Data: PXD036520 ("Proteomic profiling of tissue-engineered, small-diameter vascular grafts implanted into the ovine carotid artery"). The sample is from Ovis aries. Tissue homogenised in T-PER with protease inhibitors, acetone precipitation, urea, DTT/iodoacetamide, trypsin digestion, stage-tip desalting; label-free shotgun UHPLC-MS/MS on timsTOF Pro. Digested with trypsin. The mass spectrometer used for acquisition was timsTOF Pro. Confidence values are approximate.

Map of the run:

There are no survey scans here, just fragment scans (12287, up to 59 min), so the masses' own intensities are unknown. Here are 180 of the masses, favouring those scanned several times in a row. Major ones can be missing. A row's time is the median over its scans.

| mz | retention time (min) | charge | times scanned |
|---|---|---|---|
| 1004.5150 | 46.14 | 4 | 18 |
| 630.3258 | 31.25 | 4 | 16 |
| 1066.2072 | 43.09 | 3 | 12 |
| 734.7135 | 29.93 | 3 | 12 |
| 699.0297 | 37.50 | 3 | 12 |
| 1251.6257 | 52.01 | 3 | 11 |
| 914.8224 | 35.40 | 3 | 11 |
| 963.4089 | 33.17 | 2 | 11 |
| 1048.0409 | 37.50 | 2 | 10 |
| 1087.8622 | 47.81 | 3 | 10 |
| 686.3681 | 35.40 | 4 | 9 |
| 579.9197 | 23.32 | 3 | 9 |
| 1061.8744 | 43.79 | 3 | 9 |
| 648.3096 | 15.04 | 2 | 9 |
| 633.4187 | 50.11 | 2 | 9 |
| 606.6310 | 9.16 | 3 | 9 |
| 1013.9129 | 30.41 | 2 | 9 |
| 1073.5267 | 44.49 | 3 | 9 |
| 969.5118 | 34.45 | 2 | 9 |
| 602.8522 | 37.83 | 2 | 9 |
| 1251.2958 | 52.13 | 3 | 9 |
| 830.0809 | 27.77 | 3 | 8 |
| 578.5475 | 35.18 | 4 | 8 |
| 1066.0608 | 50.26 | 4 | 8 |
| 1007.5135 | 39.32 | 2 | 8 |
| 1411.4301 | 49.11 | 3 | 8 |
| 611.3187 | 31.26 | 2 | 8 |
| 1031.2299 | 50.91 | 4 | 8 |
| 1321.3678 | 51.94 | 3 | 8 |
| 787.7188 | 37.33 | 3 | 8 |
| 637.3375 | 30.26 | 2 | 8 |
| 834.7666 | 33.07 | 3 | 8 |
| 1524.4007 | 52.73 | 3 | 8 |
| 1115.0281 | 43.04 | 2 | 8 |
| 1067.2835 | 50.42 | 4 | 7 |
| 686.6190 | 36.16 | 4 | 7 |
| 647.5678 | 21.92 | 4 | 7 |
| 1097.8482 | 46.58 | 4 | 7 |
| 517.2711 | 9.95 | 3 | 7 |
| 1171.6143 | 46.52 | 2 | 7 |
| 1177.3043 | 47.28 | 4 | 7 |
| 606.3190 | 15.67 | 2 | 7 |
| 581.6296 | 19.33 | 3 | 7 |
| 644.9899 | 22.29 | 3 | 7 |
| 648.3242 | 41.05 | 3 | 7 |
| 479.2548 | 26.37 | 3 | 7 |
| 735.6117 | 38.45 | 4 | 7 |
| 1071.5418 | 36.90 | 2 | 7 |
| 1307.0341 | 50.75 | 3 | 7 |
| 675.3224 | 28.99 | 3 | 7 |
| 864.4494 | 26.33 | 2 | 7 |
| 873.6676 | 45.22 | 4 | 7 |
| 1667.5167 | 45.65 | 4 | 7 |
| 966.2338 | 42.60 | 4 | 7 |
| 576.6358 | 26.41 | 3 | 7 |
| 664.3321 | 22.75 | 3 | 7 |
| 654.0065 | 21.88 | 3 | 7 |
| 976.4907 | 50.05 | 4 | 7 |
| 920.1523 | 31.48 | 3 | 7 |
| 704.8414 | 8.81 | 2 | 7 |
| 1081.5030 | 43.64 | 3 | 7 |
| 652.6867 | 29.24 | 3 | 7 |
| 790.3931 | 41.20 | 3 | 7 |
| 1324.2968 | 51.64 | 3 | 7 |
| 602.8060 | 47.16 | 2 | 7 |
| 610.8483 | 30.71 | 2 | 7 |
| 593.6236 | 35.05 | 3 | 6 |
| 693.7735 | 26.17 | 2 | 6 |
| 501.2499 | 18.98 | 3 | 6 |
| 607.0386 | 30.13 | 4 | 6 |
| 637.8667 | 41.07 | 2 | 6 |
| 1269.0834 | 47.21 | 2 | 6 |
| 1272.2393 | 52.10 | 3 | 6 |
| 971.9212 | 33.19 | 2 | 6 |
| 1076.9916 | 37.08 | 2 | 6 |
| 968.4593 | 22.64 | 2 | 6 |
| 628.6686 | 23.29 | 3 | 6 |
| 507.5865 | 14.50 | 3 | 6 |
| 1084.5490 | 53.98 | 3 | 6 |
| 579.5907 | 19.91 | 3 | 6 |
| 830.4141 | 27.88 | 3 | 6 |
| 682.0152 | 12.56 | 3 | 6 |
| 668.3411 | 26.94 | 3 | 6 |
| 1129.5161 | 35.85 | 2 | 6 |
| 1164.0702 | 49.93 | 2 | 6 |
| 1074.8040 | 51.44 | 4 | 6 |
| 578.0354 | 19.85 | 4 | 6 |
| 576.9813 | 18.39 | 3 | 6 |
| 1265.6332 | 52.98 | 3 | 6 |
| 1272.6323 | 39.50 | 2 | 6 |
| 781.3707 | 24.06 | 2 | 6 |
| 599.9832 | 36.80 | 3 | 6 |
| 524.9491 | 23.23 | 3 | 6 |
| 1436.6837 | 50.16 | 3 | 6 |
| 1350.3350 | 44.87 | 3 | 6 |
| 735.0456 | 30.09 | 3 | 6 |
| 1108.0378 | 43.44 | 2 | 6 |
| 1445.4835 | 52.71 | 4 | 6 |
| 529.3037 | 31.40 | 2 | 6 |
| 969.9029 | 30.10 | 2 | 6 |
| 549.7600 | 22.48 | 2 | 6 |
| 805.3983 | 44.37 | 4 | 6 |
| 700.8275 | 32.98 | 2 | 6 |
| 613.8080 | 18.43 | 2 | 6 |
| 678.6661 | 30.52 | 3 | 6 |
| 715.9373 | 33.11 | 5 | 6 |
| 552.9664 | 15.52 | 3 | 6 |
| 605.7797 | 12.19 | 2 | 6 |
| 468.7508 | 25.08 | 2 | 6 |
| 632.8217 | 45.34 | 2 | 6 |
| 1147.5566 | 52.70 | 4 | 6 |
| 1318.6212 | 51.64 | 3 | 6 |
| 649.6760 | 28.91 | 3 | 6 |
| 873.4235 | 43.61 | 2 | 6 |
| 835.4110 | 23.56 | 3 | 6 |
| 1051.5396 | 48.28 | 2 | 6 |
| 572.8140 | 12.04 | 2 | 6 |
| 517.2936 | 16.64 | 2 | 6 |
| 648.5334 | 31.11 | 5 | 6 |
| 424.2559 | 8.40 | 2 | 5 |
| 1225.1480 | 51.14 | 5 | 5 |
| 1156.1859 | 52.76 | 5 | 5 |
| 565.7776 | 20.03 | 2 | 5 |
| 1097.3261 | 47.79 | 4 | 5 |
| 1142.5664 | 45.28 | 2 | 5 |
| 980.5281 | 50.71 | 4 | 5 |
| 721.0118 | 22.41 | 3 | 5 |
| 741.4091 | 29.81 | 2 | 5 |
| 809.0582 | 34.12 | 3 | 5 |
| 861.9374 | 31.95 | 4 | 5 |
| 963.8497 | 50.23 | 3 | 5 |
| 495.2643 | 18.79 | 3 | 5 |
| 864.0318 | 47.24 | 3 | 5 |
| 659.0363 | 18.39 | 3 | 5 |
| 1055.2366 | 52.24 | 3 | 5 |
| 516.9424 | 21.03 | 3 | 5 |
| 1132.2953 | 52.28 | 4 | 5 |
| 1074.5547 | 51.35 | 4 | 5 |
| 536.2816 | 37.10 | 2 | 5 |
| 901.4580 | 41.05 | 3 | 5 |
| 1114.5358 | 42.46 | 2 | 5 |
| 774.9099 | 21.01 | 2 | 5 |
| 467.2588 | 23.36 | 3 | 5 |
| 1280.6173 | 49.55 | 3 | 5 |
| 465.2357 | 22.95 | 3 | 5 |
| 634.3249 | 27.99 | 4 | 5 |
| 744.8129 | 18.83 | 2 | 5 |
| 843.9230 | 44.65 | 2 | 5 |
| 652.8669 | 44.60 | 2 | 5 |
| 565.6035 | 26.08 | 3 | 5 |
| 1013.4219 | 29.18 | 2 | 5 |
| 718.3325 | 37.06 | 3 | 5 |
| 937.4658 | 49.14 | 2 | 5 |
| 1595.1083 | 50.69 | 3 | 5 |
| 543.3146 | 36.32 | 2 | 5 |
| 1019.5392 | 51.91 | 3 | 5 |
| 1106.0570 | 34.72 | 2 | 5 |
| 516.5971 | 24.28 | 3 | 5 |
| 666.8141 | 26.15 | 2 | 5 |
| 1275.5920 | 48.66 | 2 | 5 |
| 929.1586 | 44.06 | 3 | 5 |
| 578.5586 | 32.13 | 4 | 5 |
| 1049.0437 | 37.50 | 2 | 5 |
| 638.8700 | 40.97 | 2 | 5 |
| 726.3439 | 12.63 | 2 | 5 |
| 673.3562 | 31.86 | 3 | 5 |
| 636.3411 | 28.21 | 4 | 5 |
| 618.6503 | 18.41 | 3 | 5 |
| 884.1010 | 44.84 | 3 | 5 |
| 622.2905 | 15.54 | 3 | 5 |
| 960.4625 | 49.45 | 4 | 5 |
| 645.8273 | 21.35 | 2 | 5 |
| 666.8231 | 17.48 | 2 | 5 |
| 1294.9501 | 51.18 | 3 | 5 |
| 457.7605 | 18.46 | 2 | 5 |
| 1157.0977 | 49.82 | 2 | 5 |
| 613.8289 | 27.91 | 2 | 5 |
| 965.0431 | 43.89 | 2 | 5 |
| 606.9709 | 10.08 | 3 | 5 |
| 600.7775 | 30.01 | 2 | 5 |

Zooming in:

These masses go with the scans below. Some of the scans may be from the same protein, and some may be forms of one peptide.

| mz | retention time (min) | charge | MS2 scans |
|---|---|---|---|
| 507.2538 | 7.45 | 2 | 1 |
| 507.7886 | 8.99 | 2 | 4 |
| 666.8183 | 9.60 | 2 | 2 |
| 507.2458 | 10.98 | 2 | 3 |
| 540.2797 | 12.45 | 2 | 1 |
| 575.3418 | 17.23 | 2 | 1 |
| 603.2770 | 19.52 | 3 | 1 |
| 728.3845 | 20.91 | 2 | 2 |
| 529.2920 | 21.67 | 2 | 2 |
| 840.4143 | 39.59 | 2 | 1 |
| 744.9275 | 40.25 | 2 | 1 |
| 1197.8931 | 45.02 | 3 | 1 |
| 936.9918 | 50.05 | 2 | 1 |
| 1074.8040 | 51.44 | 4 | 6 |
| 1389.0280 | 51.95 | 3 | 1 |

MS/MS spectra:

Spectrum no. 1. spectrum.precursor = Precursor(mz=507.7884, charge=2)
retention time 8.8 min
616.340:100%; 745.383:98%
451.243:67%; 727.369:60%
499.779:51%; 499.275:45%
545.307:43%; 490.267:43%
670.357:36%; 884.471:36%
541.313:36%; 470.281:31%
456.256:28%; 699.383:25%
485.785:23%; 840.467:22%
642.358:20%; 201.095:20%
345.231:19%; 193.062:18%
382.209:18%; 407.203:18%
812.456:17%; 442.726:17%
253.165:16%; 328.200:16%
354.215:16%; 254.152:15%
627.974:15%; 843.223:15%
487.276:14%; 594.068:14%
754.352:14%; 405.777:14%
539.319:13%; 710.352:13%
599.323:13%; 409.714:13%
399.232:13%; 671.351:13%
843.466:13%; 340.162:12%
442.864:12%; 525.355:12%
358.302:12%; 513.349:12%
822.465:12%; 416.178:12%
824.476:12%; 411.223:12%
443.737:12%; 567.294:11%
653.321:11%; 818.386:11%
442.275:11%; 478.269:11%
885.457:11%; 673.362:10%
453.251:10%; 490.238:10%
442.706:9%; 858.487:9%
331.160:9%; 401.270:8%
Candidate sequences:
- LREAAEGLR: almost certain
Protein: Uncharacterized protein (JEQ12_009055, A0A6P3E171)
Peak assignments:
616.340:100% y6; 745.383:98% y7
451.243:67% y8++; 727.369:60% b7
499.779:51% parent-NH3++ 13C; 499.275:45% parent-NH3++
545.307:43% y5; 490.267:43% unassigned
670.357:36% b6; 884.471:36% y8-NH3
541.313:36% b5; 470.281:31% b4
456.256:28% y4-H2O; 699.383:25% a7
485.785:23% unassigned; 840.467:22% b8
642.358:20% a6; 201.095:20% unassigned
345.231:19% y3; 193.062:18% unassigned
382.209:18% b3-NH3; 407.203:18% unassigned
812.456:17% unassigned; 442.726:17% y8-NH3++
253.165:16% b2-NH3; 328.200:16% y3-NH3
354.215:16% unassigned; 254.152:15% unassigned
627.974:15% unassigned; 843.223:15% unassigned
487.276:14% unassigned; 594.068:14% unassigned
754.352:14% unassigned; 405.777:14% unassigned
539.319:13% unassigned; 710.352:13% b7-NH3
599.323:13% y6-NH3; 409.714:13% unassigned
399.232:13% b3; 671.351:13% unassigned
843.466:13% unassigned; 340.162:12% unassigned
442.864:12% unassigned; 525.355:12% unassigned
358.302:12% unassigned; 513.349:12% unassigned
822.465:12% b8-H2O; 416.178:12% unassigned
824.476:12% unassigned; 411.223:12% unassigned
443.737:12% unassigned; 567.294:11% unassigned
653.321:11% b6-NH3; 818.386:11% unassigned
442.275:11% unassigned; 478.269:11% unassigned
885.457:11% unassigned; 673.362:10% unassigned
453.251:10% b4-NH3; 490.238:10% unassigned
442.706:9% unassigned; 858.487:9% unassigned
331.160:9% unassigned; 401.270:8% unassigned

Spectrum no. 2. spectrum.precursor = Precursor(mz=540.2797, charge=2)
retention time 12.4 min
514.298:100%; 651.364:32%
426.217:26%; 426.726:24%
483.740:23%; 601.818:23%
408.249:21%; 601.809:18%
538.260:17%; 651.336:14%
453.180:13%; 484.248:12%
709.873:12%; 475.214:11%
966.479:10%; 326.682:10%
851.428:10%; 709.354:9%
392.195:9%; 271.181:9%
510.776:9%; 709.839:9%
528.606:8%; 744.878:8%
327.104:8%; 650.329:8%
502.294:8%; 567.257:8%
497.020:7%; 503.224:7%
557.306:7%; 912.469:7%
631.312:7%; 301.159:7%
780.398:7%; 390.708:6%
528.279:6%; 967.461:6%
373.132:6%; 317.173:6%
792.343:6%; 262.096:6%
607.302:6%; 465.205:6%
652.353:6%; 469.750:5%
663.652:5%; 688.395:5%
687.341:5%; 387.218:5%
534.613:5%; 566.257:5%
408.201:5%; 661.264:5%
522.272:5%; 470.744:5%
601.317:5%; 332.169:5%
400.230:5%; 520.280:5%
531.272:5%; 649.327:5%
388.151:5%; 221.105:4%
Candidate sequences:
- IDAEHPELR: almost certain
Protein: Secernin-1 (JEQ12_015572, A0A836A790)
Peak assignments:
514.298:100% y4; 651.364:32% y5
426.217:26% y7++; 426.726:24% unassigned
483.740:23% y8++; 601.818:23% unassigned
408.249:21% unassigned; 601.809:18% unassigned
538.260:17% a5; 651.336:14% unassigned
453.180:13% unassigned; 484.248:12% unassigned
709.873:12% unassigned; 475.214:11% y8-NH3++
966.479:10% y8; 326.682:10% unassigned
851.428:10% y7; 709.354:9% unassigned
392.195:9% unassigned; 271.181:9% y2-NH3
510.776:9% unassigned; 709.839:9% unassigned
528.606:8% unassigned; 744.878:8% unassigned
327.104:8% unassigned; 650.329:8% unassigned
502.294:8% unassigned; 567.257:8% unassigned
497.020:7% unassigned; 503.224:7% unassigned
557.306:7% unassigned; 912.469:7% unassigned
631.312:7% unassigned; 301.159:7% unassigned
780.398:7% y6; 390.708:6% y6++
528.279:6% unassigned; 967.461:6% unassigned
373.132:6% unassigned; 317.173:6% y5-H2O++
792.343:6% b7; 262.096:6% unassigned
607.302:6% unassigned; 465.205:6% unassigned
652.353:6% unassigned; 469.750:5% unassigned
663.652:5% unassigned; 688.395:5% unassigned
687.341:5% unassigned; 387.218:5% unassigned
534.613:5% unassigned; 566.257:5% b5
408.201:5% unassigned; 661.264:5% unassigned
522.272:5% unassigned; 470.744:5% unassigned
601.317:5% unassigned; 332.169:5% unassigned
400.230:5% unassigned; 520.280:5% unassigned
531.272:5% parent-H2O++; 649.327:5% unassigned
388.151:5% unassigned; 221.105:4% unassigned

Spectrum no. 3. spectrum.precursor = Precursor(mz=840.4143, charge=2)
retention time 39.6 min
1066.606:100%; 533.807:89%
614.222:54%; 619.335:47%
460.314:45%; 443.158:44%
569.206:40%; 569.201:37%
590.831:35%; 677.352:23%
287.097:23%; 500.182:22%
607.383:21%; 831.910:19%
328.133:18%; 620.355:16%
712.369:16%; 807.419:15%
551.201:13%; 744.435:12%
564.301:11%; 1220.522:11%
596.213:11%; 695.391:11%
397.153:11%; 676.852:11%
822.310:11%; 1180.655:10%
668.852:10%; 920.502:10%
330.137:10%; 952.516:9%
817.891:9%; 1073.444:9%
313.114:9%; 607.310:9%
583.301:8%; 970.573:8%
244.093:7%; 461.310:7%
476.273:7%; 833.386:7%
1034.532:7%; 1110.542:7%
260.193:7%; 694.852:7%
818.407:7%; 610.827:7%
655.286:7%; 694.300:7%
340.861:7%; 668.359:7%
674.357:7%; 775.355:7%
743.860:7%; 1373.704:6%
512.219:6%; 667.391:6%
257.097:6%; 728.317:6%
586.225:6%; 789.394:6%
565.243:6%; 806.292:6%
Candidate sequences:
- C(+39.99)LADGNPQPHFSIIK: more likely than not
Protein: Melanoma cell adhesion molecule (MCAM, A0AC11BSL7), if the peptide is right
Peak assignments:
1066.606:100% y9; 533.807:89% y9++
614.222:54% b6; 619.335:47% y11++
460.314:45% y4; 443.158:44% b4
569.206:40% unassigned; 569.201:37% unassigned
590.831:35% y10++; 677.352:23% unassigned
287.097:23% DGN internal; 500.182:22% b5
607.383:21% y5; 831.910:19% parent-NH3++
328.133:18% b3; 620.355:16% unassigned
712.369:16% y13++; 807.419:15% unassigned
551.201:13% unassigned; 744.435:12% y6
564.301:11% unassigned; 1220.522:11% b11
596.213:11% b6-H2O; 695.391:11% PHFSII internal
397.153:11% unassigned; 676.852:11% y12++
822.310:11% b8-NH3; 1180.655:10% y10
668.852:10% unassigned; 920.502:10% unassigned
330.137:10% unassigned; 952.516:9% y8-NH3
817.891:9% unassigned; 1073.444:9% b10
313.114:9% unassigned; 607.310:9% unassigned
583.301:8% unassigned; 970.573:8% unassigned
244.093:7% ADG internal; 461.310:7% unassigned
476.273:7% y8-H2O++; 833.386:7% unassigned
1034.532:7% unassigned; 1110.542:7% unassigned
260.193:7% y2; 694.852:7% unassigned
818.407:7% unassigned; 610.827:7% y11-NH3++
655.286:7% unassigned; 694.300:7% unassigned
340.861:7% unassigned; 668.359:7% unassigned
674.357:7% unassigned; 775.355:7% unassigned
743.860:7% unassigned; 1373.704:6% unassigned
512.219:6% unassigned; 667.391:6% unassigned
257.097:6% b2; 728.317:6% unassigned
586.225:6% unassigned; 789.394:6% unassigned
565.243:6% unassigned; 806.292:6% unassigned

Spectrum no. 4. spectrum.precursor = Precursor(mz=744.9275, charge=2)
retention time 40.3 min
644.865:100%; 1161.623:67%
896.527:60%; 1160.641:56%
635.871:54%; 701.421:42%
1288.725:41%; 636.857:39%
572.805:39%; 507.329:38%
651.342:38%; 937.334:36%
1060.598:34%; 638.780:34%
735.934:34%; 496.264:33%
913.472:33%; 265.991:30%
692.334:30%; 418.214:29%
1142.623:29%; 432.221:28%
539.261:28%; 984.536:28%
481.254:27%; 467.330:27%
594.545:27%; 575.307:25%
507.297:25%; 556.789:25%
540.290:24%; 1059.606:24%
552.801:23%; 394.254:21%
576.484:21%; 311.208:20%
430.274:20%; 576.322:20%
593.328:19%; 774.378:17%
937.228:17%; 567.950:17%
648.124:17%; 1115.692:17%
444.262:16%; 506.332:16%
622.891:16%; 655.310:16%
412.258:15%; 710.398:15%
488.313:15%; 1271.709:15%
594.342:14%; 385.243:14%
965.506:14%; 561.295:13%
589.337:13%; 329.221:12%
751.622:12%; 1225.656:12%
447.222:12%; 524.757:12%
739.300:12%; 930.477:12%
Candidate sequences:
- SLKTYGVSFFLVK: almost certain
Protein: Uncharacterized protein (JEQ12_009055, A0A6P3E171)
Peak assignments:
644.865:100% y11++; 1161.623:67% unassigned
896.527:60% y8; 1160.641:56% y10
635.871:54% y11-H2O++; 701.421:42% y12++
1288.725:41% y11; 636.857:39% unassigned
572.805:39% unassigned; 507.329:38% unassigned
651.342:38% unassigned; 937.334:36% unassigned
1060.598:34% unassigned; 638.780:34% unassigned
735.934:34% parent-H2O++; 496.264:33% unassigned
913.472:33% unassigned; 265.991:30% unassigned
692.334:30% unassigned; 418.214:29% unassigned
1142.623:29% y10-H2O; 432.221:28% unassigned
539.261:28% unassigned; 984.536:28% unassigned
481.254:27% unassigned; 467.330:27% unassigned
594.545:27% unassigned; 575.307:25% unassigned
507.297:25% FFLV internal; 556.789:25% b10-H2O++
540.290:24% unassigned; 1059.606:24% y9
552.801:23% unassigned; 394.254:21% unassigned
576.484:21% unassigned; 311.208:20% b3-H2O
430.274:20% b4; 576.322:20% unassigned
593.328:19% b5; 774.378:17% unassigned
937.228:17% unassigned; 567.950:17% unassigned
648.124:17% unassigned; 1115.692:17% unassigned
444.262:16% unassigned; 506.332:16% y4
622.891:16% unassigned; 655.310:16% unassigned
412.258:15% b4-H2O; 710.398:15% unassigned
488.313:15% unassigned; 1271.709:15% y11-NH3
594.342:14% unassigned; 385.243:14% unassigned
965.506:14% b9-H2O; 561.295:13% unassigned
589.337:13% unassigned; 329.221:12% b3
751.622:12% unassigned; 1225.656:12% b11-H2O
447.222:12% unassigned; 524.757:12% unassigned
739.300:12% unassigned; 930.477:12% unassigned

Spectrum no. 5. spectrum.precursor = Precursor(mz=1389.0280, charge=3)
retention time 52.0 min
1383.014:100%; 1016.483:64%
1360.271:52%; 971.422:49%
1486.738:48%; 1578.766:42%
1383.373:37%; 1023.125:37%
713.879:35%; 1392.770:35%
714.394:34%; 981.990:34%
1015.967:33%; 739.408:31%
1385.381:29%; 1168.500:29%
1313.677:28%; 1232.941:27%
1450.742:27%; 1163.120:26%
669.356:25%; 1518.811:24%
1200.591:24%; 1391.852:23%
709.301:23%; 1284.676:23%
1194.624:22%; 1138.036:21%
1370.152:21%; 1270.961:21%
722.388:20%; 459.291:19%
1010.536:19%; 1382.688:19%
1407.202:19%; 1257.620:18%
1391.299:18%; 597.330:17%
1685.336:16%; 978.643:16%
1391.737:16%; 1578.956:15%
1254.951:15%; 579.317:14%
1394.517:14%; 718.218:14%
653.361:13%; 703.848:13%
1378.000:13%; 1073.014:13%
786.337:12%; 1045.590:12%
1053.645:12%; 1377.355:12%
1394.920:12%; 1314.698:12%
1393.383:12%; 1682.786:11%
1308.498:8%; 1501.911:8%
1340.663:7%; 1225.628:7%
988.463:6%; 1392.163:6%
Candidate sequences:
- QNLLQAAGNVGQASGELLQQ(+0.98)IGESDTDPHFQDVLMQLAK: less likely
- QNLLQAAGNVGQASGELLQ(+0.98)QIGESDTDPHFQDVLMQLAK: less likely
- QNLLQAAGNVGQASGELLQQIGESDTDPHFQDVLMQLAK with an M+1 precursor: less likely
- QNLLQAAGNVGQASGELLQQIGESDTDPHFQ(+0.98)DVLMQLAK: less likely
Protein: Uncharacterized protein (JEQ12_009055, A0A6P3E171), if the peptide is right
Peak assignments, assuming the first:
1383.014:100% parent-H2O+++; 1016.483:64% unassigned
1360.271:52% unassigned; 971.422:49% unassigned
1486.738:48% unassigned; 1578.766:42% y29++
1383.373:37% parent-NH3+++; 1023.125:37% unassigned
713.879:35% y12++; 1392.770:35% unassigned
714.394:34% unassigned; 981.990:34% unassigned
1015.967:33% y18++; 739.408:31% b7
1385.381:29% unassigned; 1168.500:29% unassigned
1313.677:28% unassigned; 1232.941:27% unassigned
1450.742:27% unassigned; 1163.120:26% unassigned
669.356:25% unassigned; 1518.811:24% unassigned
1200.591:24% unassigned; 1391.852:23% unassigned
709.301:23% unassigned; 1284.676:23% unassigned
1194.624:22% b12; 1138.036:21% unassigned
1370.152:21% y24-NH3++; 1270.961:21% unassigned
722.388:20% b7-NH3; 459.291:19% y4
1010.536:19% unassigned; 1382.688:19% unassigned
1407.202:19% y25++; 1257.620:18% y22++
1391.299:18% unassigned; 597.330:17% b5
1685.336:16% y31++; 978.643:16% unassigned
1391.737:16% unassigned; 1578.956:15% unassigned
1254.951:15% unassigned; 579.317:14% b5-H2O
1394.517:14% unassigned; 718.218:14% unassigned
653.361:13% unassigned; 703.848:13% unassigned
1378.000:13% unassigned; 1073.014:13% unassigned
786.337:12% unassigned; 1045.590:12% y9
1053.645:12% unassigned; 1377.355:12% unassigned
1394.920:12% unassigned; 1314.698:12% unassigned
1393.383:12% unassigned; 1682.786:11% unassigned
1308.498:8% unassigned; 1501.911:8% unassigned
1340.663:7% unassigned; 1225.628:7% unassigned
988.463:6% unassigned; 1392.163:6% unassigned

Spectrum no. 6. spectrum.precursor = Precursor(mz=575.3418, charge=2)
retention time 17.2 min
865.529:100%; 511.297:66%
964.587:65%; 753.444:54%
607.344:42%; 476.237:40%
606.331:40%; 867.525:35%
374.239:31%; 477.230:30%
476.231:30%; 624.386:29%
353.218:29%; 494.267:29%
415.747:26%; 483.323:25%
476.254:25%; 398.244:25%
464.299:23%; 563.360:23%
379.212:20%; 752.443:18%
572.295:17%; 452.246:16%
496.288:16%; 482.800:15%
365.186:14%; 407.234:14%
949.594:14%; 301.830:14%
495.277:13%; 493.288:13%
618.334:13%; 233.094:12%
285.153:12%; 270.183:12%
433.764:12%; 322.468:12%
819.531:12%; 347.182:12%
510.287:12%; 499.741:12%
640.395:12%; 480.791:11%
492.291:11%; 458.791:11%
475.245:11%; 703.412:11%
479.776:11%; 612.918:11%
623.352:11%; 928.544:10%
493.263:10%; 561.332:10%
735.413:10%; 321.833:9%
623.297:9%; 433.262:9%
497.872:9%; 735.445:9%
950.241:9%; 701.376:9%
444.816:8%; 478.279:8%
Candidate sequences:
- GQVLQLHNLK: almost certain
Protein: Melanoma cell adhesion molecule (MCAM, A0AC11BSL7)
Peak assignments:
865.529:100% y7; 511.297:66% y4
964.587:65% y8; 753.444:54% unassigned
607.344:42% y5-NH3; 476.237:40% unassigned
606.331:40% unassigned; 867.525:35% unassigned
374.239:31% y3; 477.230:30% unassigned
476.231:30% unassigned; 624.386:29% y5
353.218:29% unassigned; 494.267:29% y4-NH3
415.747:26% unassigned; 483.323:25% unassigned
476.254:25% unassigned; 398.244:25% b4
464.299:23% unassigned; 563.360:23% unassigned
379.212:20% QLH internal; 752.443:18% y6
572.295:17% unassigned; 452.246:16% unassigned
496.288:16% unassigned; 482.800:15% y8++
365.186:14% unassigned; 407.234:14% unassigned
949.594:14% unassigned; 301.830:14% unassigned
495.277:13% unassigned; 493.288:13% b9-H2O++
618.334:13% unassigned; 233.094:12% unassigned
285.153:12% b3; 270.183:12% unassigned
433.764:12% unassigned; 322.468:12% unassigned
819.531:12% unassigned; 347.182:12% unassigned
510.287:12% unassigned; 499.741:12% unassigned
640.395:12% unassigned; 480.791:11% unassigned
492.291:11% LQLH internal; 458.791:11% unassigned
475.245:11% unassigned; 703.412:11% unassigned
479.776:11% unassigned; 612.918:11% unassigned
623.352:11% unassigned; 928.544:10% unassigned
493.263:10% unassigned; 561.332:10% unassigned
735.413:10% y6-NH3; 321.833:9% unassigned
623.297:9% unassigned; 433.262:9% y7++
497.872:9% unassigned; 735.445:9% unassigned
950.241:9% unassigned; 701.376:9% unassigned
444.816:8% unassigned; 478.279:8% LHNL internal

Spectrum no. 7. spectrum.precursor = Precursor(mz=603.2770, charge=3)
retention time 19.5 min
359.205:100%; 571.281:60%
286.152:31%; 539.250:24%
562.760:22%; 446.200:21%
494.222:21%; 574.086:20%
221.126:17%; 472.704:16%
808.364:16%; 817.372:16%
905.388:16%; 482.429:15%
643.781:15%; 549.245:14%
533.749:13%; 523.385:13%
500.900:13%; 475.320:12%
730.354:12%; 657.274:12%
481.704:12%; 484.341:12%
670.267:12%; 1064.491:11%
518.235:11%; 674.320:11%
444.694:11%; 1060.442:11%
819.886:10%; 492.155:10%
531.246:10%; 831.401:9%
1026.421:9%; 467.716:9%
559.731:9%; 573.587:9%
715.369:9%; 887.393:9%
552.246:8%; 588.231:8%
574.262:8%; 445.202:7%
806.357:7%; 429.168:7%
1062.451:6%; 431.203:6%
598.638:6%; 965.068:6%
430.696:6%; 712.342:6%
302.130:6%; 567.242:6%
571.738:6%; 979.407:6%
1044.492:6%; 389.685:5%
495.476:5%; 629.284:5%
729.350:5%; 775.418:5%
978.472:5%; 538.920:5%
Candidate sequences:
- SSPC(+57.02)VHYFTGTPDPSR: highly likely
Protein: Secernin-1 (JEQ12_015572, A0A836A790)
Peak assignments:
359.205:100% y3; 571.281:60% y5
286.152:31% unassigned; 539.250:24% unassigned
562.760:22% unassigned; 446.200:21% unassigned
494.222:21% PC(+57.02)VH internal; 574.086:20% unassigned
221.126:17% unassigned; 472.704:16% unassigned
808.364:16% y14-H2O++; 817.372:16% y14++
905.388:16% unassigned; 482.429:15% unassigned
643.781:15% unassigned; 549.245:14% HYFT internal
533.749:13% unassigned; 523.385:13% unassigned
500.900:13% unassigned; 475.320:12% unassigned
730.354:12% unassigned; 657.274:12% unassigned
481.704:12% unassigned; 484.341:12% unassigned
670.267:12% unassigned; 1064.491:11% unassigned
518.235:11% unassigned; 674.320:11% unassigned
444.694:11% unassigned; 1060.442:11% unassigned
819.886:10% unassigned; 492.155:10% unassigned
531.246:10% unassigned; 831.401:9% unassigned
1026.421:9% unassigned; 467.716:9% unassigned
559.731:9% b10-H2O++; 573.587:9% unassigned
715.369:9% unassigned; 887.393:9% unassigned
552.246:8% unassigned; 588.231:8% unassigned
574.262:8% y15+++; 445.202:7% unassigned
806.357:7% unassigned; 429.168:7% unassigned
1062.451:6% unassigned; 431.203:6% unassigned
598.638:6% unassigned; 965.068:6% unassigned
430.696:6% unassigned; 712.342:6% unassigned
302.130:6% unassigned; 567.242:6% unassigned
571.738:6% unassigned; 979.407:6% unassigned
1044.492:6% unassigned; 389.685:5% unassigned
495.476:5% unassigned; 629.284:5% unassigned
729.350:5% y7; 775.418:5% unassigned
978.472:5% unassigned; 538.920:5% unassigned

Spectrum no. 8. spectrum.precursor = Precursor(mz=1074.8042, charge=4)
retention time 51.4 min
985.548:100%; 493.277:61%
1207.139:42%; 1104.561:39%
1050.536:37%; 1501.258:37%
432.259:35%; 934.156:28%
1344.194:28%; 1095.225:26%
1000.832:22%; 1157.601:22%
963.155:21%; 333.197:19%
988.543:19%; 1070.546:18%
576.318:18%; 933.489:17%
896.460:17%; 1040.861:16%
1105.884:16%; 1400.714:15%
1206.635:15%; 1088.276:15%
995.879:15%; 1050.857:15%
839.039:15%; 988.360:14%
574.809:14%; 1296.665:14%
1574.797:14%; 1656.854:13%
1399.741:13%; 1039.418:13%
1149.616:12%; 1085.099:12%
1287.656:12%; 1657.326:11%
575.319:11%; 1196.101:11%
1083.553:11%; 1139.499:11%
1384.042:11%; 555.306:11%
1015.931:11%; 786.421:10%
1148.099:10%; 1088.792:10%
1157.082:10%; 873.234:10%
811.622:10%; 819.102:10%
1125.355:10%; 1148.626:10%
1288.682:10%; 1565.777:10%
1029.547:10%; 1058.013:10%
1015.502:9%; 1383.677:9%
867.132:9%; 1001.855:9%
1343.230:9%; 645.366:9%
Candidate sequences:
- SAPSVTLFPPSKEELDTN(+0.98)KATVVC(+57.02)LISDFYPGSVNVVWK: less likely
- SAPSVTLFPPSKEELDTNKATVVC(+57.02)LISDFYPGSVNVVWK with an M+1 precursor: less likely
A deamidated peptide is hard to tell from a heavier isotope of the unmodified one.
Protein: Ig-like domain-containing protein (JEQ12_007521, A0A836CU14), if the peptide is right
Peak assignments, assuming the first:
985.548:100% y9; 493.277:61% y9++
1207.139:42% b23++; 1104.561:39% b30+++
1050.536:37% unassigned; 1501.258:37% b28++
432.259:35% y3; 934.156:28% unassigned
1344.194:28% unassigned; 1095.225:26% unassigned
1000.832:22% unassigned; 1157.601:22% b22++
963.155:21% unassigned; 333.197:19% y2
988.543:19% unassigned; 1070.546:18% parent-NH3++++
576.318:18% unassigned; 933.489:17% unassigned
896.460:17% unassigned; 1040.861:16% unassigned
1105.884:16% unassigned; 1400.714:15% unassigned
1206.635:15% unassigned; 1088.276:15% unassigned
995.879:15% unassigned; 1050.857:15% unassigned
839.039:15% unassigned; 988.360:14% unassigned
574.809:14% y10++; 1296.665:14% unassigned
1574.797:14% b29++; 1656.854:13% unassigned
1399.741:13% unassigned; 1039.418:13% unassigned
1149.616:12% unassigned; 1085.099:12% unassigned
1287.656:12% unassigned; 1657.326:11% unassigned
575.319:11% unassigned; 1196.101:11% unassigned
1083.553:11% y19-NH3++; 1139.499:11% unassigned
1384.042:11% b38+++; 555.306:11% unassigned
1015.931:11% unassigned; 786.421:10% unassigned
1148.099:10% unassigned; 1088.792:10% unassigned
1157.082:10% unassigned; 873.234:10% unassigned
811.622:10% unassigned; 819.102:10% unassigned
1125.355:10% unassigned; 1148.626:10% y10
1288.682:10% unassigned; 1565.777:10% b29-H2O++
1029.547:10% unassigned; 1058.013:10% unassigned
1015.502:9% unassigned; 1383.677:9% unassigned
867.132:9% unassigned; 1001.855:9% unassigned
1343.230:9% unassigned; 645.366:9% y5

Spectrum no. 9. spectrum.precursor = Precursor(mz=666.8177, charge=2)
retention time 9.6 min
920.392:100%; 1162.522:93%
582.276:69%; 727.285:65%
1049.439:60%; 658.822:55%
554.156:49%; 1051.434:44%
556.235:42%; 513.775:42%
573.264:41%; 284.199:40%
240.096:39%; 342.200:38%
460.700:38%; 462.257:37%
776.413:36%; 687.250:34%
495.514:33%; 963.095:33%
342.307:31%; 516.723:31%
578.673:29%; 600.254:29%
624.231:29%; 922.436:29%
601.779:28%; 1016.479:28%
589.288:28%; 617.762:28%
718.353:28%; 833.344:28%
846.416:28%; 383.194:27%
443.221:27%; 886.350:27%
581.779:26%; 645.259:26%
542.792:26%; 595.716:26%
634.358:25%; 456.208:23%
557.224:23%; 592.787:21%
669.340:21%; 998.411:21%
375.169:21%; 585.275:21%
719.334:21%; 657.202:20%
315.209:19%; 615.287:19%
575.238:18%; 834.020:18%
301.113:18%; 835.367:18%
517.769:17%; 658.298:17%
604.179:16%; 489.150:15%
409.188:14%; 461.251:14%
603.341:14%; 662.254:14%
Candidate sequences:
- AVLESDEEQGQK: highly likely
Protein: Secernin-1 (JEQ12_015572, A0A836A790)
Peak assignments:
920.392:100% y8; 1162.522:93% y10
582.276:69% unassigned; 727.285:65% unassigned
1049.439:60% y9; 658.822:55% unassigned
554.156:49% unassigned; 1051.434:44% unassigned
556.235:42% unassigned; 513.775:42% unassigned
573.264:41% unassigned; 284.199:40% b3
240.096:39% unassigned; 342.200:38% VLE internal
460.700:38% y8++; 462.257:37% unassigned
776.413:36% unassigned; 687.250:34% unassigned
495.514:33% unassigned; 963.095:33% unassigned
342.307:31% unassigned; 516.723:31% unassigned
578.673:29% unassigned; 600.254:29% unassigned
624.231:29% unassigned; 922.436:29% unassigned
601.779:28% unassigned; 1016.479:28% unassigned
589.288:28% y5; 617.762:28% unassigned
718.353:28% unassigned; 833.344:28% unassigned
846.416:28% unassigned; 383.194:27% unassigned
443.221:27% y4-NH3; 886.350:27% unassigned
581.779:26% unassigned; 645.259:26% unassigned
542.792:26% unassigned; 595.716:26% unassigned
634.358:25% unassigned; 456.208:23% unassigned
557.224:23% unassigned; 592.787:21% unassigned
669.340:21% unassigned; 998.411:21% unassigned
375.169:21% unassigned; 585.275:21% unassigned
719.334:21% unassigned; 657.202:20% unassigned
315.209:19% unassigned; 615.287:19% b6
575.238:18% unassigned; 834.020:18% unassigned
301.113:18% unassigned; 835.367:18% unassigned
517.769:17% unassigned; 658.298:17% parent-NH3++
604.179:16% unassigned; 489.150:15% unassigned
409.188:14% unassigned; 461.251:14% unassigned
603.341:14% unassigned; 662.254:14% unassigned

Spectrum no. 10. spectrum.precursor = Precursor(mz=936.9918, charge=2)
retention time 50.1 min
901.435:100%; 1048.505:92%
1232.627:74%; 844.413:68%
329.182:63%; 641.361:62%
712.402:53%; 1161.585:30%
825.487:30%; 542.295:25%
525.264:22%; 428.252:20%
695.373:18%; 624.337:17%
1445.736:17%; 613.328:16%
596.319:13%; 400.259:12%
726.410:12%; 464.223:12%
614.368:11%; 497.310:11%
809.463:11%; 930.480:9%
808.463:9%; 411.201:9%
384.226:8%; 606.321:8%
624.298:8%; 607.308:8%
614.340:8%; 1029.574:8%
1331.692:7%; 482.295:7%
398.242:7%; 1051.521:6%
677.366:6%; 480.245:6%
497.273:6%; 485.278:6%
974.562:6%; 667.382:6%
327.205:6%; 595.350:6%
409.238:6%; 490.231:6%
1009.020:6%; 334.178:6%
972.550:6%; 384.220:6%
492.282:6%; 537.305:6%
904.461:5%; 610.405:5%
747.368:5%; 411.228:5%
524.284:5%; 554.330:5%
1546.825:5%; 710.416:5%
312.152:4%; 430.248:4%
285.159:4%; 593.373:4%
Candidate sequences:
- SQLVNVAIFGPPWMASR: almost certain
Protein: Melanoma cell adhesion molecule (MCAM, A0AC11BSL7)
Peak assignments:
901.435:100% y8; 1048.505:92% y9
1232.627:74% y11; 844.413:68% y7
329.182:63% b3; 641.361:62% b6
712.402:53% b7; 1161.585:30% y10
825.487:30% b8; 542.295:25% b5
525.264:22% b5-NH3; 428.252:20% b4
695.373:18% b7-NH3; 624.337:17% b6-NH3
1445.736:17% y13; 613.328:16% unassigned
596.319:13% unassigned; 400.259:12% a4
726.410:12% unassigned; 464.223:12% y4
614.368:11% unassigned; 497.310:11% unassigned
809.463:11% unassigned; 930.480:9% unassigned
808.463:9% b8-NH3; 411.201:9% unassigned
384.226:8% VNVA internal; 606.321:8% unassigned
624.298:8% unassigned; 607.308:8% unassigned
614.340:8% unassigned; 1029.574:8% b10
1331.692:7% y12; 482.295:7% unassigned
398.242:7% NVAI internal; 1051.521:6% unassigned
677.366:6% unassigned; 480.245:6% unassigned
497.273:6% unassigned; 485.278:6% unassigned
974.562:6% unassigned; 667.382:6% unassigned
327.205:6% LVN internal; 595.350:6% unassigned
409.238:6% unassigned; 490.231:6% unassigned
1009.020:6% unassigned; 334.178:6% unassigned
972.550:6% b9; 384.220:6% unassigned
492.282:6% unassigned; 537.305:6% unassigned
904.461:5% unassigned; 610.405:5% unassigned
747.368:5% y6; 411.228:5% b4-NH3
524.284:5% b5-H2O; 554.330:5% unassigned
1546.825:5% unassigned; 710.416:5% unassigned
312.152:4% b3-NH3; 430.248:4% unassigned
285.159:4% unassigned; 593.373:4% unassigned

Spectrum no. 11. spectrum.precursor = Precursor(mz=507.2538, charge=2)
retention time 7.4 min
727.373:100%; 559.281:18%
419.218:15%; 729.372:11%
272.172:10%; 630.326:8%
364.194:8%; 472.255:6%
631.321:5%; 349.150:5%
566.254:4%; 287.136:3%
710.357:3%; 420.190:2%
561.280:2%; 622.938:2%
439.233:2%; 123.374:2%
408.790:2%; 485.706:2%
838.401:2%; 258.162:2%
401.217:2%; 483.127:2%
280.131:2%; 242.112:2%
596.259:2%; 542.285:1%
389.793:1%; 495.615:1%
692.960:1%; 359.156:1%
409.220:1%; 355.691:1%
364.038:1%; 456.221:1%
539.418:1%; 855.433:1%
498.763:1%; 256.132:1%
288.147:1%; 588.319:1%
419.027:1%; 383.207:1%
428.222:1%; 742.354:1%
Candidate sequences:
- SAQPASAEPR: almost certain
Protein: Uncharacterized protein (JEQ12_009055, A0A6P3E171)
Peak assignments:
727.373:100% y7; 559.281:18% y5
419.218:15% y8-H2O++; 729.372:11% unassigned
272.172:10% y2; 630.326:8% y6
364.194:8% y7++; 472.255:6% y4
631.321:5% unassigned; 349.150:5% unassigned
566.254:4% unassigned; 287.136:3% b3
710.357:3% y7-NH3; 420.190:2% unassigned
561.280:2% unassigned; 622.938:2% unassigned
439.233:2% unassigned; 123.374:2% unassigned
408.790:2% unassigned; 485.706:2% unassigned
838.401:2% y8-NH3; 258.162:2% unassigned
401.217:2% y3; 483.127:2% unassigned
280.131:2% unassigned; 242.112:2% unassigned
596.259:2% b7-NH3; 542.285:1% unassigned
389.793:1% unassigned; 495.615:1% unassigned
692.960:1% unassigned; 359.156:1% ASAE internal
409.220:1% unassigned; 355.691:1% unassigned
364.038:1% unassigned; 456.221:1% unassigned
539.418:1% unassigned; 855.433:1% y8
498.763:1% unassigned; 256.132:1% PAS internal
288.147:1% unassigned; 588.319:1% unassigned
419.027:1% unassigned; 383.207:1% y3-H2O
428.222:1% y8++; 742.354:1% unassigned

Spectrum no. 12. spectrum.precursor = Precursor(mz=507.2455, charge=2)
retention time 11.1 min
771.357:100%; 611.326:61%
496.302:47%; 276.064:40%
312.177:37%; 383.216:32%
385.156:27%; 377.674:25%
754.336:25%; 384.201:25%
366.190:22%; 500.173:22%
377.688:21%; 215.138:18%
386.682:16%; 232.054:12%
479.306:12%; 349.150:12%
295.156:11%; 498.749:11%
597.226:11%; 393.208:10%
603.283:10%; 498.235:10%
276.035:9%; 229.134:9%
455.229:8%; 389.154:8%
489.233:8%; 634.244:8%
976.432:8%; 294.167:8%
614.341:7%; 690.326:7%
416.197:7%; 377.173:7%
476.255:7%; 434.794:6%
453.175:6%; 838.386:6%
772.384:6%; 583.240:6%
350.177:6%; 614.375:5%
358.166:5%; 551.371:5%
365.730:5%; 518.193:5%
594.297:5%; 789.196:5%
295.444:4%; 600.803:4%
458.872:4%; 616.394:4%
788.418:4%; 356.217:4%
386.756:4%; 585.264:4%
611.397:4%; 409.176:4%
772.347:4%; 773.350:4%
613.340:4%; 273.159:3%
Candidate sequences:
- ELC(+57.02)DIAHR: almost certain
Protein: Fructose-bisphosphate aldolase (JEQ12_012484, A0A835ZJZ2)
Peak assignments:
771.357:100% y6; 611.326:61% y5
496.302:47% y4; 276.064:40% C(+57.02)D internal
312.177:37% y2; 383.216:32% y3
385.156:27% b3-H2O; 377.674:25% y6-NH3++
754.336:25% y6-NH3; 384.201:25% unassigned
366.190:22% y3-NH3; 500.173:22% unassigned
377.688:21% unassigned; 215.138:18% a2
386.682:16% unassigned; 232.054:12% unassigned
479.306:12% unassigned; 349.150:12% unassigned
295.156:11% y2-NH3; 498.749:11% unassigned
597.226:11% unassigned; 393.208:10% unassigned
603.283:10% unassigned; 498.235:10% parent-H2O++
276.035:9% unassigned; 229.134:9% unassigned
455.229:8% unassigned; 389.154:8% unassigned
489.233:8% unassigned; 634.244:8% unassigned
976.432:8% unassigned; 294.167:8% y2-H2O
614.341:7% unassigned; 690.326:7% unassigned
416.197:7% unassigned; 377.173:7% y6-H2O++
476.255:7% unassigned; 434.794:6% unassigned
453.175:6% unassigned; 838.386:6% unassigned
772.384:6% unassigned; 583.240:6% unassigned
350.177:6% unassigned; 614.375:5% unassigned
358.166:5% unassigned; 551.371:5% unassigned
365.730:5% unassigned; 518.193:5% b4
594.297:5% y5-NH3; 789.196:5% unassigned
295.444:4% unassigned; 600.803:4% unassigned
458.872:4% unassigned; 616.394:4% unassigned
788.418:4% unassigned; 356.217:4% unassigned
386.756:4% unassigned; 585.264:4% unassigned
611.397:4% unassigned; 409.176:4% unassigned
772.347:4% unassigned; 773.350:4% unassigned
613.340:4% unassigned; 273.159:3% unassigned

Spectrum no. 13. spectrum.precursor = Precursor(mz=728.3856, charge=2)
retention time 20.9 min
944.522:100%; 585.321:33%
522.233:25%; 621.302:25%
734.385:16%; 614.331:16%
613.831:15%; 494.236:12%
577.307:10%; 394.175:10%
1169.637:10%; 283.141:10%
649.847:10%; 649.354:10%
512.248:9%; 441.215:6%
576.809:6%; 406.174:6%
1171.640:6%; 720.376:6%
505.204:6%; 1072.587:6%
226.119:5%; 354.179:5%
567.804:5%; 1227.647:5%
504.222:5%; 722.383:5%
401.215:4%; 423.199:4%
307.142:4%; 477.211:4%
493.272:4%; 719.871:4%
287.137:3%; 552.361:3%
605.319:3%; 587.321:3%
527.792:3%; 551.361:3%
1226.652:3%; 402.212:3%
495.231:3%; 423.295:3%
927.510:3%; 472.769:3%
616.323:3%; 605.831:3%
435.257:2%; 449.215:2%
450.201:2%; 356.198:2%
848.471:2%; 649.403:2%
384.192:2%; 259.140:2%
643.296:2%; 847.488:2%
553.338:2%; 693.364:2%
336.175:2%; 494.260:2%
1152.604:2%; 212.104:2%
Candidate sequences:
- ASAGPQPLLVQSC(+57.02)K: almost certain
Protein: Uncharacterized protein (JEQ12_009055, A0A6P3E171)
Peak assignments:
944.522:100% y8; 585.321:33% y10++
522.233:25% y4; 621.302:25% y5
734.385:16% y6; 614.331:16% y11++ 13C
613.831:15% y11++; 494.236:12% b6-H2O
577.307:10% unassigned; 394.175:10% y3
1169.637:10% y10; 283.141:10% GPQ internal
649.847:10% unassigned; 649.354:10% y12++
512.248:9% b6; 441.215:6% unassigned
576.809:6% y10-NH3++; 406.174:6% unassigned
1171.640:6% unassigned; 720.376:6% parent-NH3++ 13C
505.204:6% y4-NH3; 1072.587:6% y9
226.119:5% PQ internal; 354.179:5% AGPQ internal
567.804:5% unassigned; 1227.647:5% unassigned
504.222:5% y4-H2O; 722.383:5% b8
401.215:4% unassigned; 423.199:4% unassigned
307.142:4% y2; 477.211:4% unassigned
493.272:4% unassigned; 719.871:4% parent-NH3++
287.137:3% b4; 552.361:3% unassigned
605.319:3% y11-NH3++; 587.321:3% unassigned
527.792:3% y9-H2O++; 551.361:3% unassigned
1226.652:3% y11; 402.212:3% unassigned
495.231:3% unassigned; 423.295:3% PLLV internal
927.510:3% y8-NH3; 472.769:3% y8++
616.323:3% unassigned; 605.831:3% unassigned
435.257:2% unassigned; 449.215:2% unassigned
450.201:2% unassigned; 356.198:2% unassigned
848.471:2% unassigned; 649.403:2% unassigned
384.192:2% b5; 259.140:2% a4
643.296:2% unassigned; 847.488:2% unassigned
553.338:2% unassigned; 693.364:2% unassigned
336.175:2% unassigned; 494.260:2% unassigned
1152.604:2% y10-NH3; 212.104:2% b3-H2O

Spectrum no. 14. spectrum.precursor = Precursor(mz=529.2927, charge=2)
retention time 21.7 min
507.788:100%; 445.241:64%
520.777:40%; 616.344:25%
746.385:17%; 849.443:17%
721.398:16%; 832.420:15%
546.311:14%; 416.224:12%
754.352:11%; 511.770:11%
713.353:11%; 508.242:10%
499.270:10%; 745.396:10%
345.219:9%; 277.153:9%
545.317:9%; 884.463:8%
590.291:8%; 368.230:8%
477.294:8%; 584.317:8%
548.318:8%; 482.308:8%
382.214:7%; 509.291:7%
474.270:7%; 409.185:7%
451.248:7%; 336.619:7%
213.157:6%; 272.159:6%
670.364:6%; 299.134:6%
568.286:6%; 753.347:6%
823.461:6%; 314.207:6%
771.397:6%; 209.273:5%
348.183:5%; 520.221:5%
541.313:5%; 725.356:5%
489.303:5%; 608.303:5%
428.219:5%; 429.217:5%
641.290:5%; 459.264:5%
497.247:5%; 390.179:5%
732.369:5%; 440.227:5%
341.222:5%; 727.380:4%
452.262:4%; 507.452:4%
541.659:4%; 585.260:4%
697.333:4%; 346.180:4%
Compared with scan 1, this peptide measures about 43.01 Da heavier. The peaks in common include scan 1's y6, y7 and y8++. Moved by the same mass: that scan's b5 to 584.317, b6 to 713.353.
Candidate sequences:
- (+43.01)-LREAAEGLR: more likely than not
Protein: Uncharacterized protein (JEQ12_009055, A0A6P3E171), if the peptide is right
Peak assignments:
507.788:100% unassigned; 445.241:64% unassigned
520.777:40% parent-NH3++; 616.344:25% y6
746.385:17% unassigned; 849.443:17% unassigned
721.398:16% unassigned; 832.420:15% unassigned
546.311:14% unassigned; 416.224:12% unassigned
754.352:11% unassigned; 511.770:11% unassigned
713.353:11% b6; 508.242:10% unassigned
499.270:10% unassigned; 745.396:10% y7
345.219:9% unassigned; 277.153:9% unassigned
545.317:9% unassigned; 884.463:8% y8-NH3
590.291:8% unassigned; 368.230:8% unassigned
477.294:8% unassigned; 584.317:8% b5
548.318:8% unassigned; 482.308:8% unassigned
382.214:7% unassigned; 509.291:7% unassigned
474.270:7% y4; 409.185:7% unassigned
451.248:7% y8++; 336.619:7% unassigned
213.157:6% unassigned; 272.159:6% unassigned
670.364:6% unassigned; 299.134:6% unassigned
568.286:6% unassigned; 753.347:6% b7-NH3
823.461:6% unassigned; 314.207:6% unassigned
771.397:6% unassigned; 209.273:5% unassigned
348.183:5% b6-H2O++; 520.221:5% unassigned
541.313:5% unassigned; 725.356:5% unassigned
489.303:5% unassigned; 608.303:5% unassigned
428.219:5% unassigned; 429.217:5% unassigned
641.290:5% unassigned; 459.264:5% unassigned
497.247:5% unassigned; 390.179:5% unassigned
732.369:5% unassigned; 440.227:5% unassigned
341.222:5% unassigned; 727.380:4% y7-H2O
452.262:4% unassigned; 507.452:4% unassigned
541.659:4% unassigned; 585.260:4% unassigned
697.333:4% unassigned; 346.180:4% unassigned

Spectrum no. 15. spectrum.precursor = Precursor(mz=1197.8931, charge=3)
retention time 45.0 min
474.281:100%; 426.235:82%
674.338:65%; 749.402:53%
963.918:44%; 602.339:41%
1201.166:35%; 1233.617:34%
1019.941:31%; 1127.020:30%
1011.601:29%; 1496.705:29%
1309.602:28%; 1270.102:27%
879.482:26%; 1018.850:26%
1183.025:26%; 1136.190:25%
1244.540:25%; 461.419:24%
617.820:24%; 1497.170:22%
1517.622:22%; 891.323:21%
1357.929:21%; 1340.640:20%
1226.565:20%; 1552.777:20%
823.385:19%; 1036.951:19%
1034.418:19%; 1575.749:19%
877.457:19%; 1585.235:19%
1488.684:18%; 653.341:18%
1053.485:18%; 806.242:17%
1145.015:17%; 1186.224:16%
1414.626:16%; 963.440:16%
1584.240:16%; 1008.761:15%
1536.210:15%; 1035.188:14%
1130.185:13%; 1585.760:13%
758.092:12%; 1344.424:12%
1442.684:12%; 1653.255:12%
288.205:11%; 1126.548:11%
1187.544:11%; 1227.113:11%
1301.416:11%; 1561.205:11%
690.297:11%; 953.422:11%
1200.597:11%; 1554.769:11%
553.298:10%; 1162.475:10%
Candidate sequences:
- VSPAAPESQEGSSLTLNC(+57.02)EAESNQDLQFQWLR: highly likely
Protein: Melanoma cell adhesion molecule (MCAM, A0AC11BSL7)
Peak assignments:
474.281:100% y3; 426.235:82% b5
674.338:65% y10++; 749.402:53% y5
963.918:44% unassigned; 602.339:41% y4
1201.166:35% unassigned; 1233.617:34% y9
1019.941:31% unassigned; 1127.020:30% unassigned
1011.601:29% unassigned; 1496.705:29% unassigned
1309.602:28% unassigned; 1270.102:27% y21++
879.482:26% unassigned; 1018.850:26% unassigned
1183.025:26% unassigned; 1136.190:25% unassigned
1244.540:25% unassigned; 461.419:24% unassigned
617.820:24% unassigned; 1497.170:22% unassigned
1517.622:22% unassigned; 891.323:21% unassigned
1357.929:21% unassigned; 1340.640:20% b14
1226.565:20% y20++; 1552.777:20% unassigned
823.385:19% unassigned; 1036.951:19% unassigned
1034.418:19% unassigned; 1575.749:19% unassigned
877.457:19% y6; 1585.235:19% unassigned
1488.684:18% unassigned; 653.341:18% unassigned
1053.485:18% b11; 806.242:17% unassigned
1145.015:17% unassigned; 1186.224:16% unassigned
1414.626:16% unassigned; 963.440:16% unassigned
1584.240:16% unassigned; 1008.761:15% unassigned
1536.210:15% unassigned; 1035.188:14% unassigned
1130.185:13% unassigned; 1585.760:13% unassigned
758.092:12% unassigned; 1344.424:12% unassigned
1442.684:12% unassigned; 1653.255:12% unassigned
288.205:11% y2; 1126.548:11% unassigned
1187.544:11% unassigned; 1227.113:11% unassigned
1301.416:11% unassigned; 1561.205:11% unassigned
690.297:11% unassigned; 953.422:11% y15-H2O++
1200.597:11% unassigned; 1554.769:11% b16
553.298:10% y8++; 1162.475:10% unassigned

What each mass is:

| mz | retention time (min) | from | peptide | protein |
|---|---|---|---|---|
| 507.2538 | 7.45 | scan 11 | SAQPASAEPR | Uncharacterized protein (A0A6P3E171) |
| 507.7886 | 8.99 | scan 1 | LREAAEGLR | Uncharacterized protein (A0A6P3E171) |
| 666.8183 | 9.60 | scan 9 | AVLESDEEQGQK | Secernin-1 (A0A836A790) |
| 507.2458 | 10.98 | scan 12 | ELC(+57.02)DIAHR | Fructose-bisphosphate aldolase (A0A835ZJZ2) |
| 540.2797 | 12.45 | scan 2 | IDAEHPELR | Secernin-1 (A0A836A790) |
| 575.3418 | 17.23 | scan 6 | GQVLQLHNLK | MCAM |
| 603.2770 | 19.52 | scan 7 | SSPC(+57.02)VHYFTGTPDPSR | Secernin-1 (A0A836A790) |
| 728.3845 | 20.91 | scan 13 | ASAGPQPLLVQSC(+57.02)K | Uncharacterized protein (A0A6P3E171) |
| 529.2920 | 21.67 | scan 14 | (+43.01)-LREAAEGLR (uncertain) | Uncharacterized protein (A0A6P3E171), if the peptide is right |
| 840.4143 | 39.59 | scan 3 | C(+39.99)LADGNPQPHFSIIK (uncertain) | MCAM, if the peptide is right |
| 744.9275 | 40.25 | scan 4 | SLKTYGVSFFLVK | Uncharacterized protein (A0A6P3E171) |
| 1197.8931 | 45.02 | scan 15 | VSPAAPESQEGSSLTLNC(+57.02)EAESNQDLQFQWLR | MCAM |
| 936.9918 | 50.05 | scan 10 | SQLVNVAIFGPPWMASR | MCAM |
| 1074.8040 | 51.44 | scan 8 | SAPSVTLFPPSKEELDTN(+0.98)KATVVC(+57.02)LISDFYPGSVNVVWK (only a guess) | Ig-like domain-containing protein (A0A836CU14), if the peptide is right |
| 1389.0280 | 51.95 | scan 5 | QNLLQAAGNVGQASGELLQQ(+0.98)IGESDTDPHFQDVLMQLAK (only a guess) | Uncharacterized protein (A0A6P3E171), if the peptide is right |

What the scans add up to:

- Scans 1, 4, 11 and 13: 4 peptides of Uncharacterized protein (JEQ12_009055, A0A6P3E171). These scans cover residues 304-316, 625-634, 890-898 and 944-957 of its 2541 residues. Scans 5 and 14 may belong here too.
- Scans 2, 7 and 9: 3 peptides of Secernin-1 (JEQ12_015572, A0A836A790). These scans cover residues 217-225, 307-322 and 376-387 of its 434 residues.
- Scans 6, 10 and 15: 3 peptides of Melanoma cell adhesion molecule (MCAM, A0AC11BSL7). These scans cover residues 347-378, 388-397 and 419-435 of its 640 residues. Scan 3 may belong here too.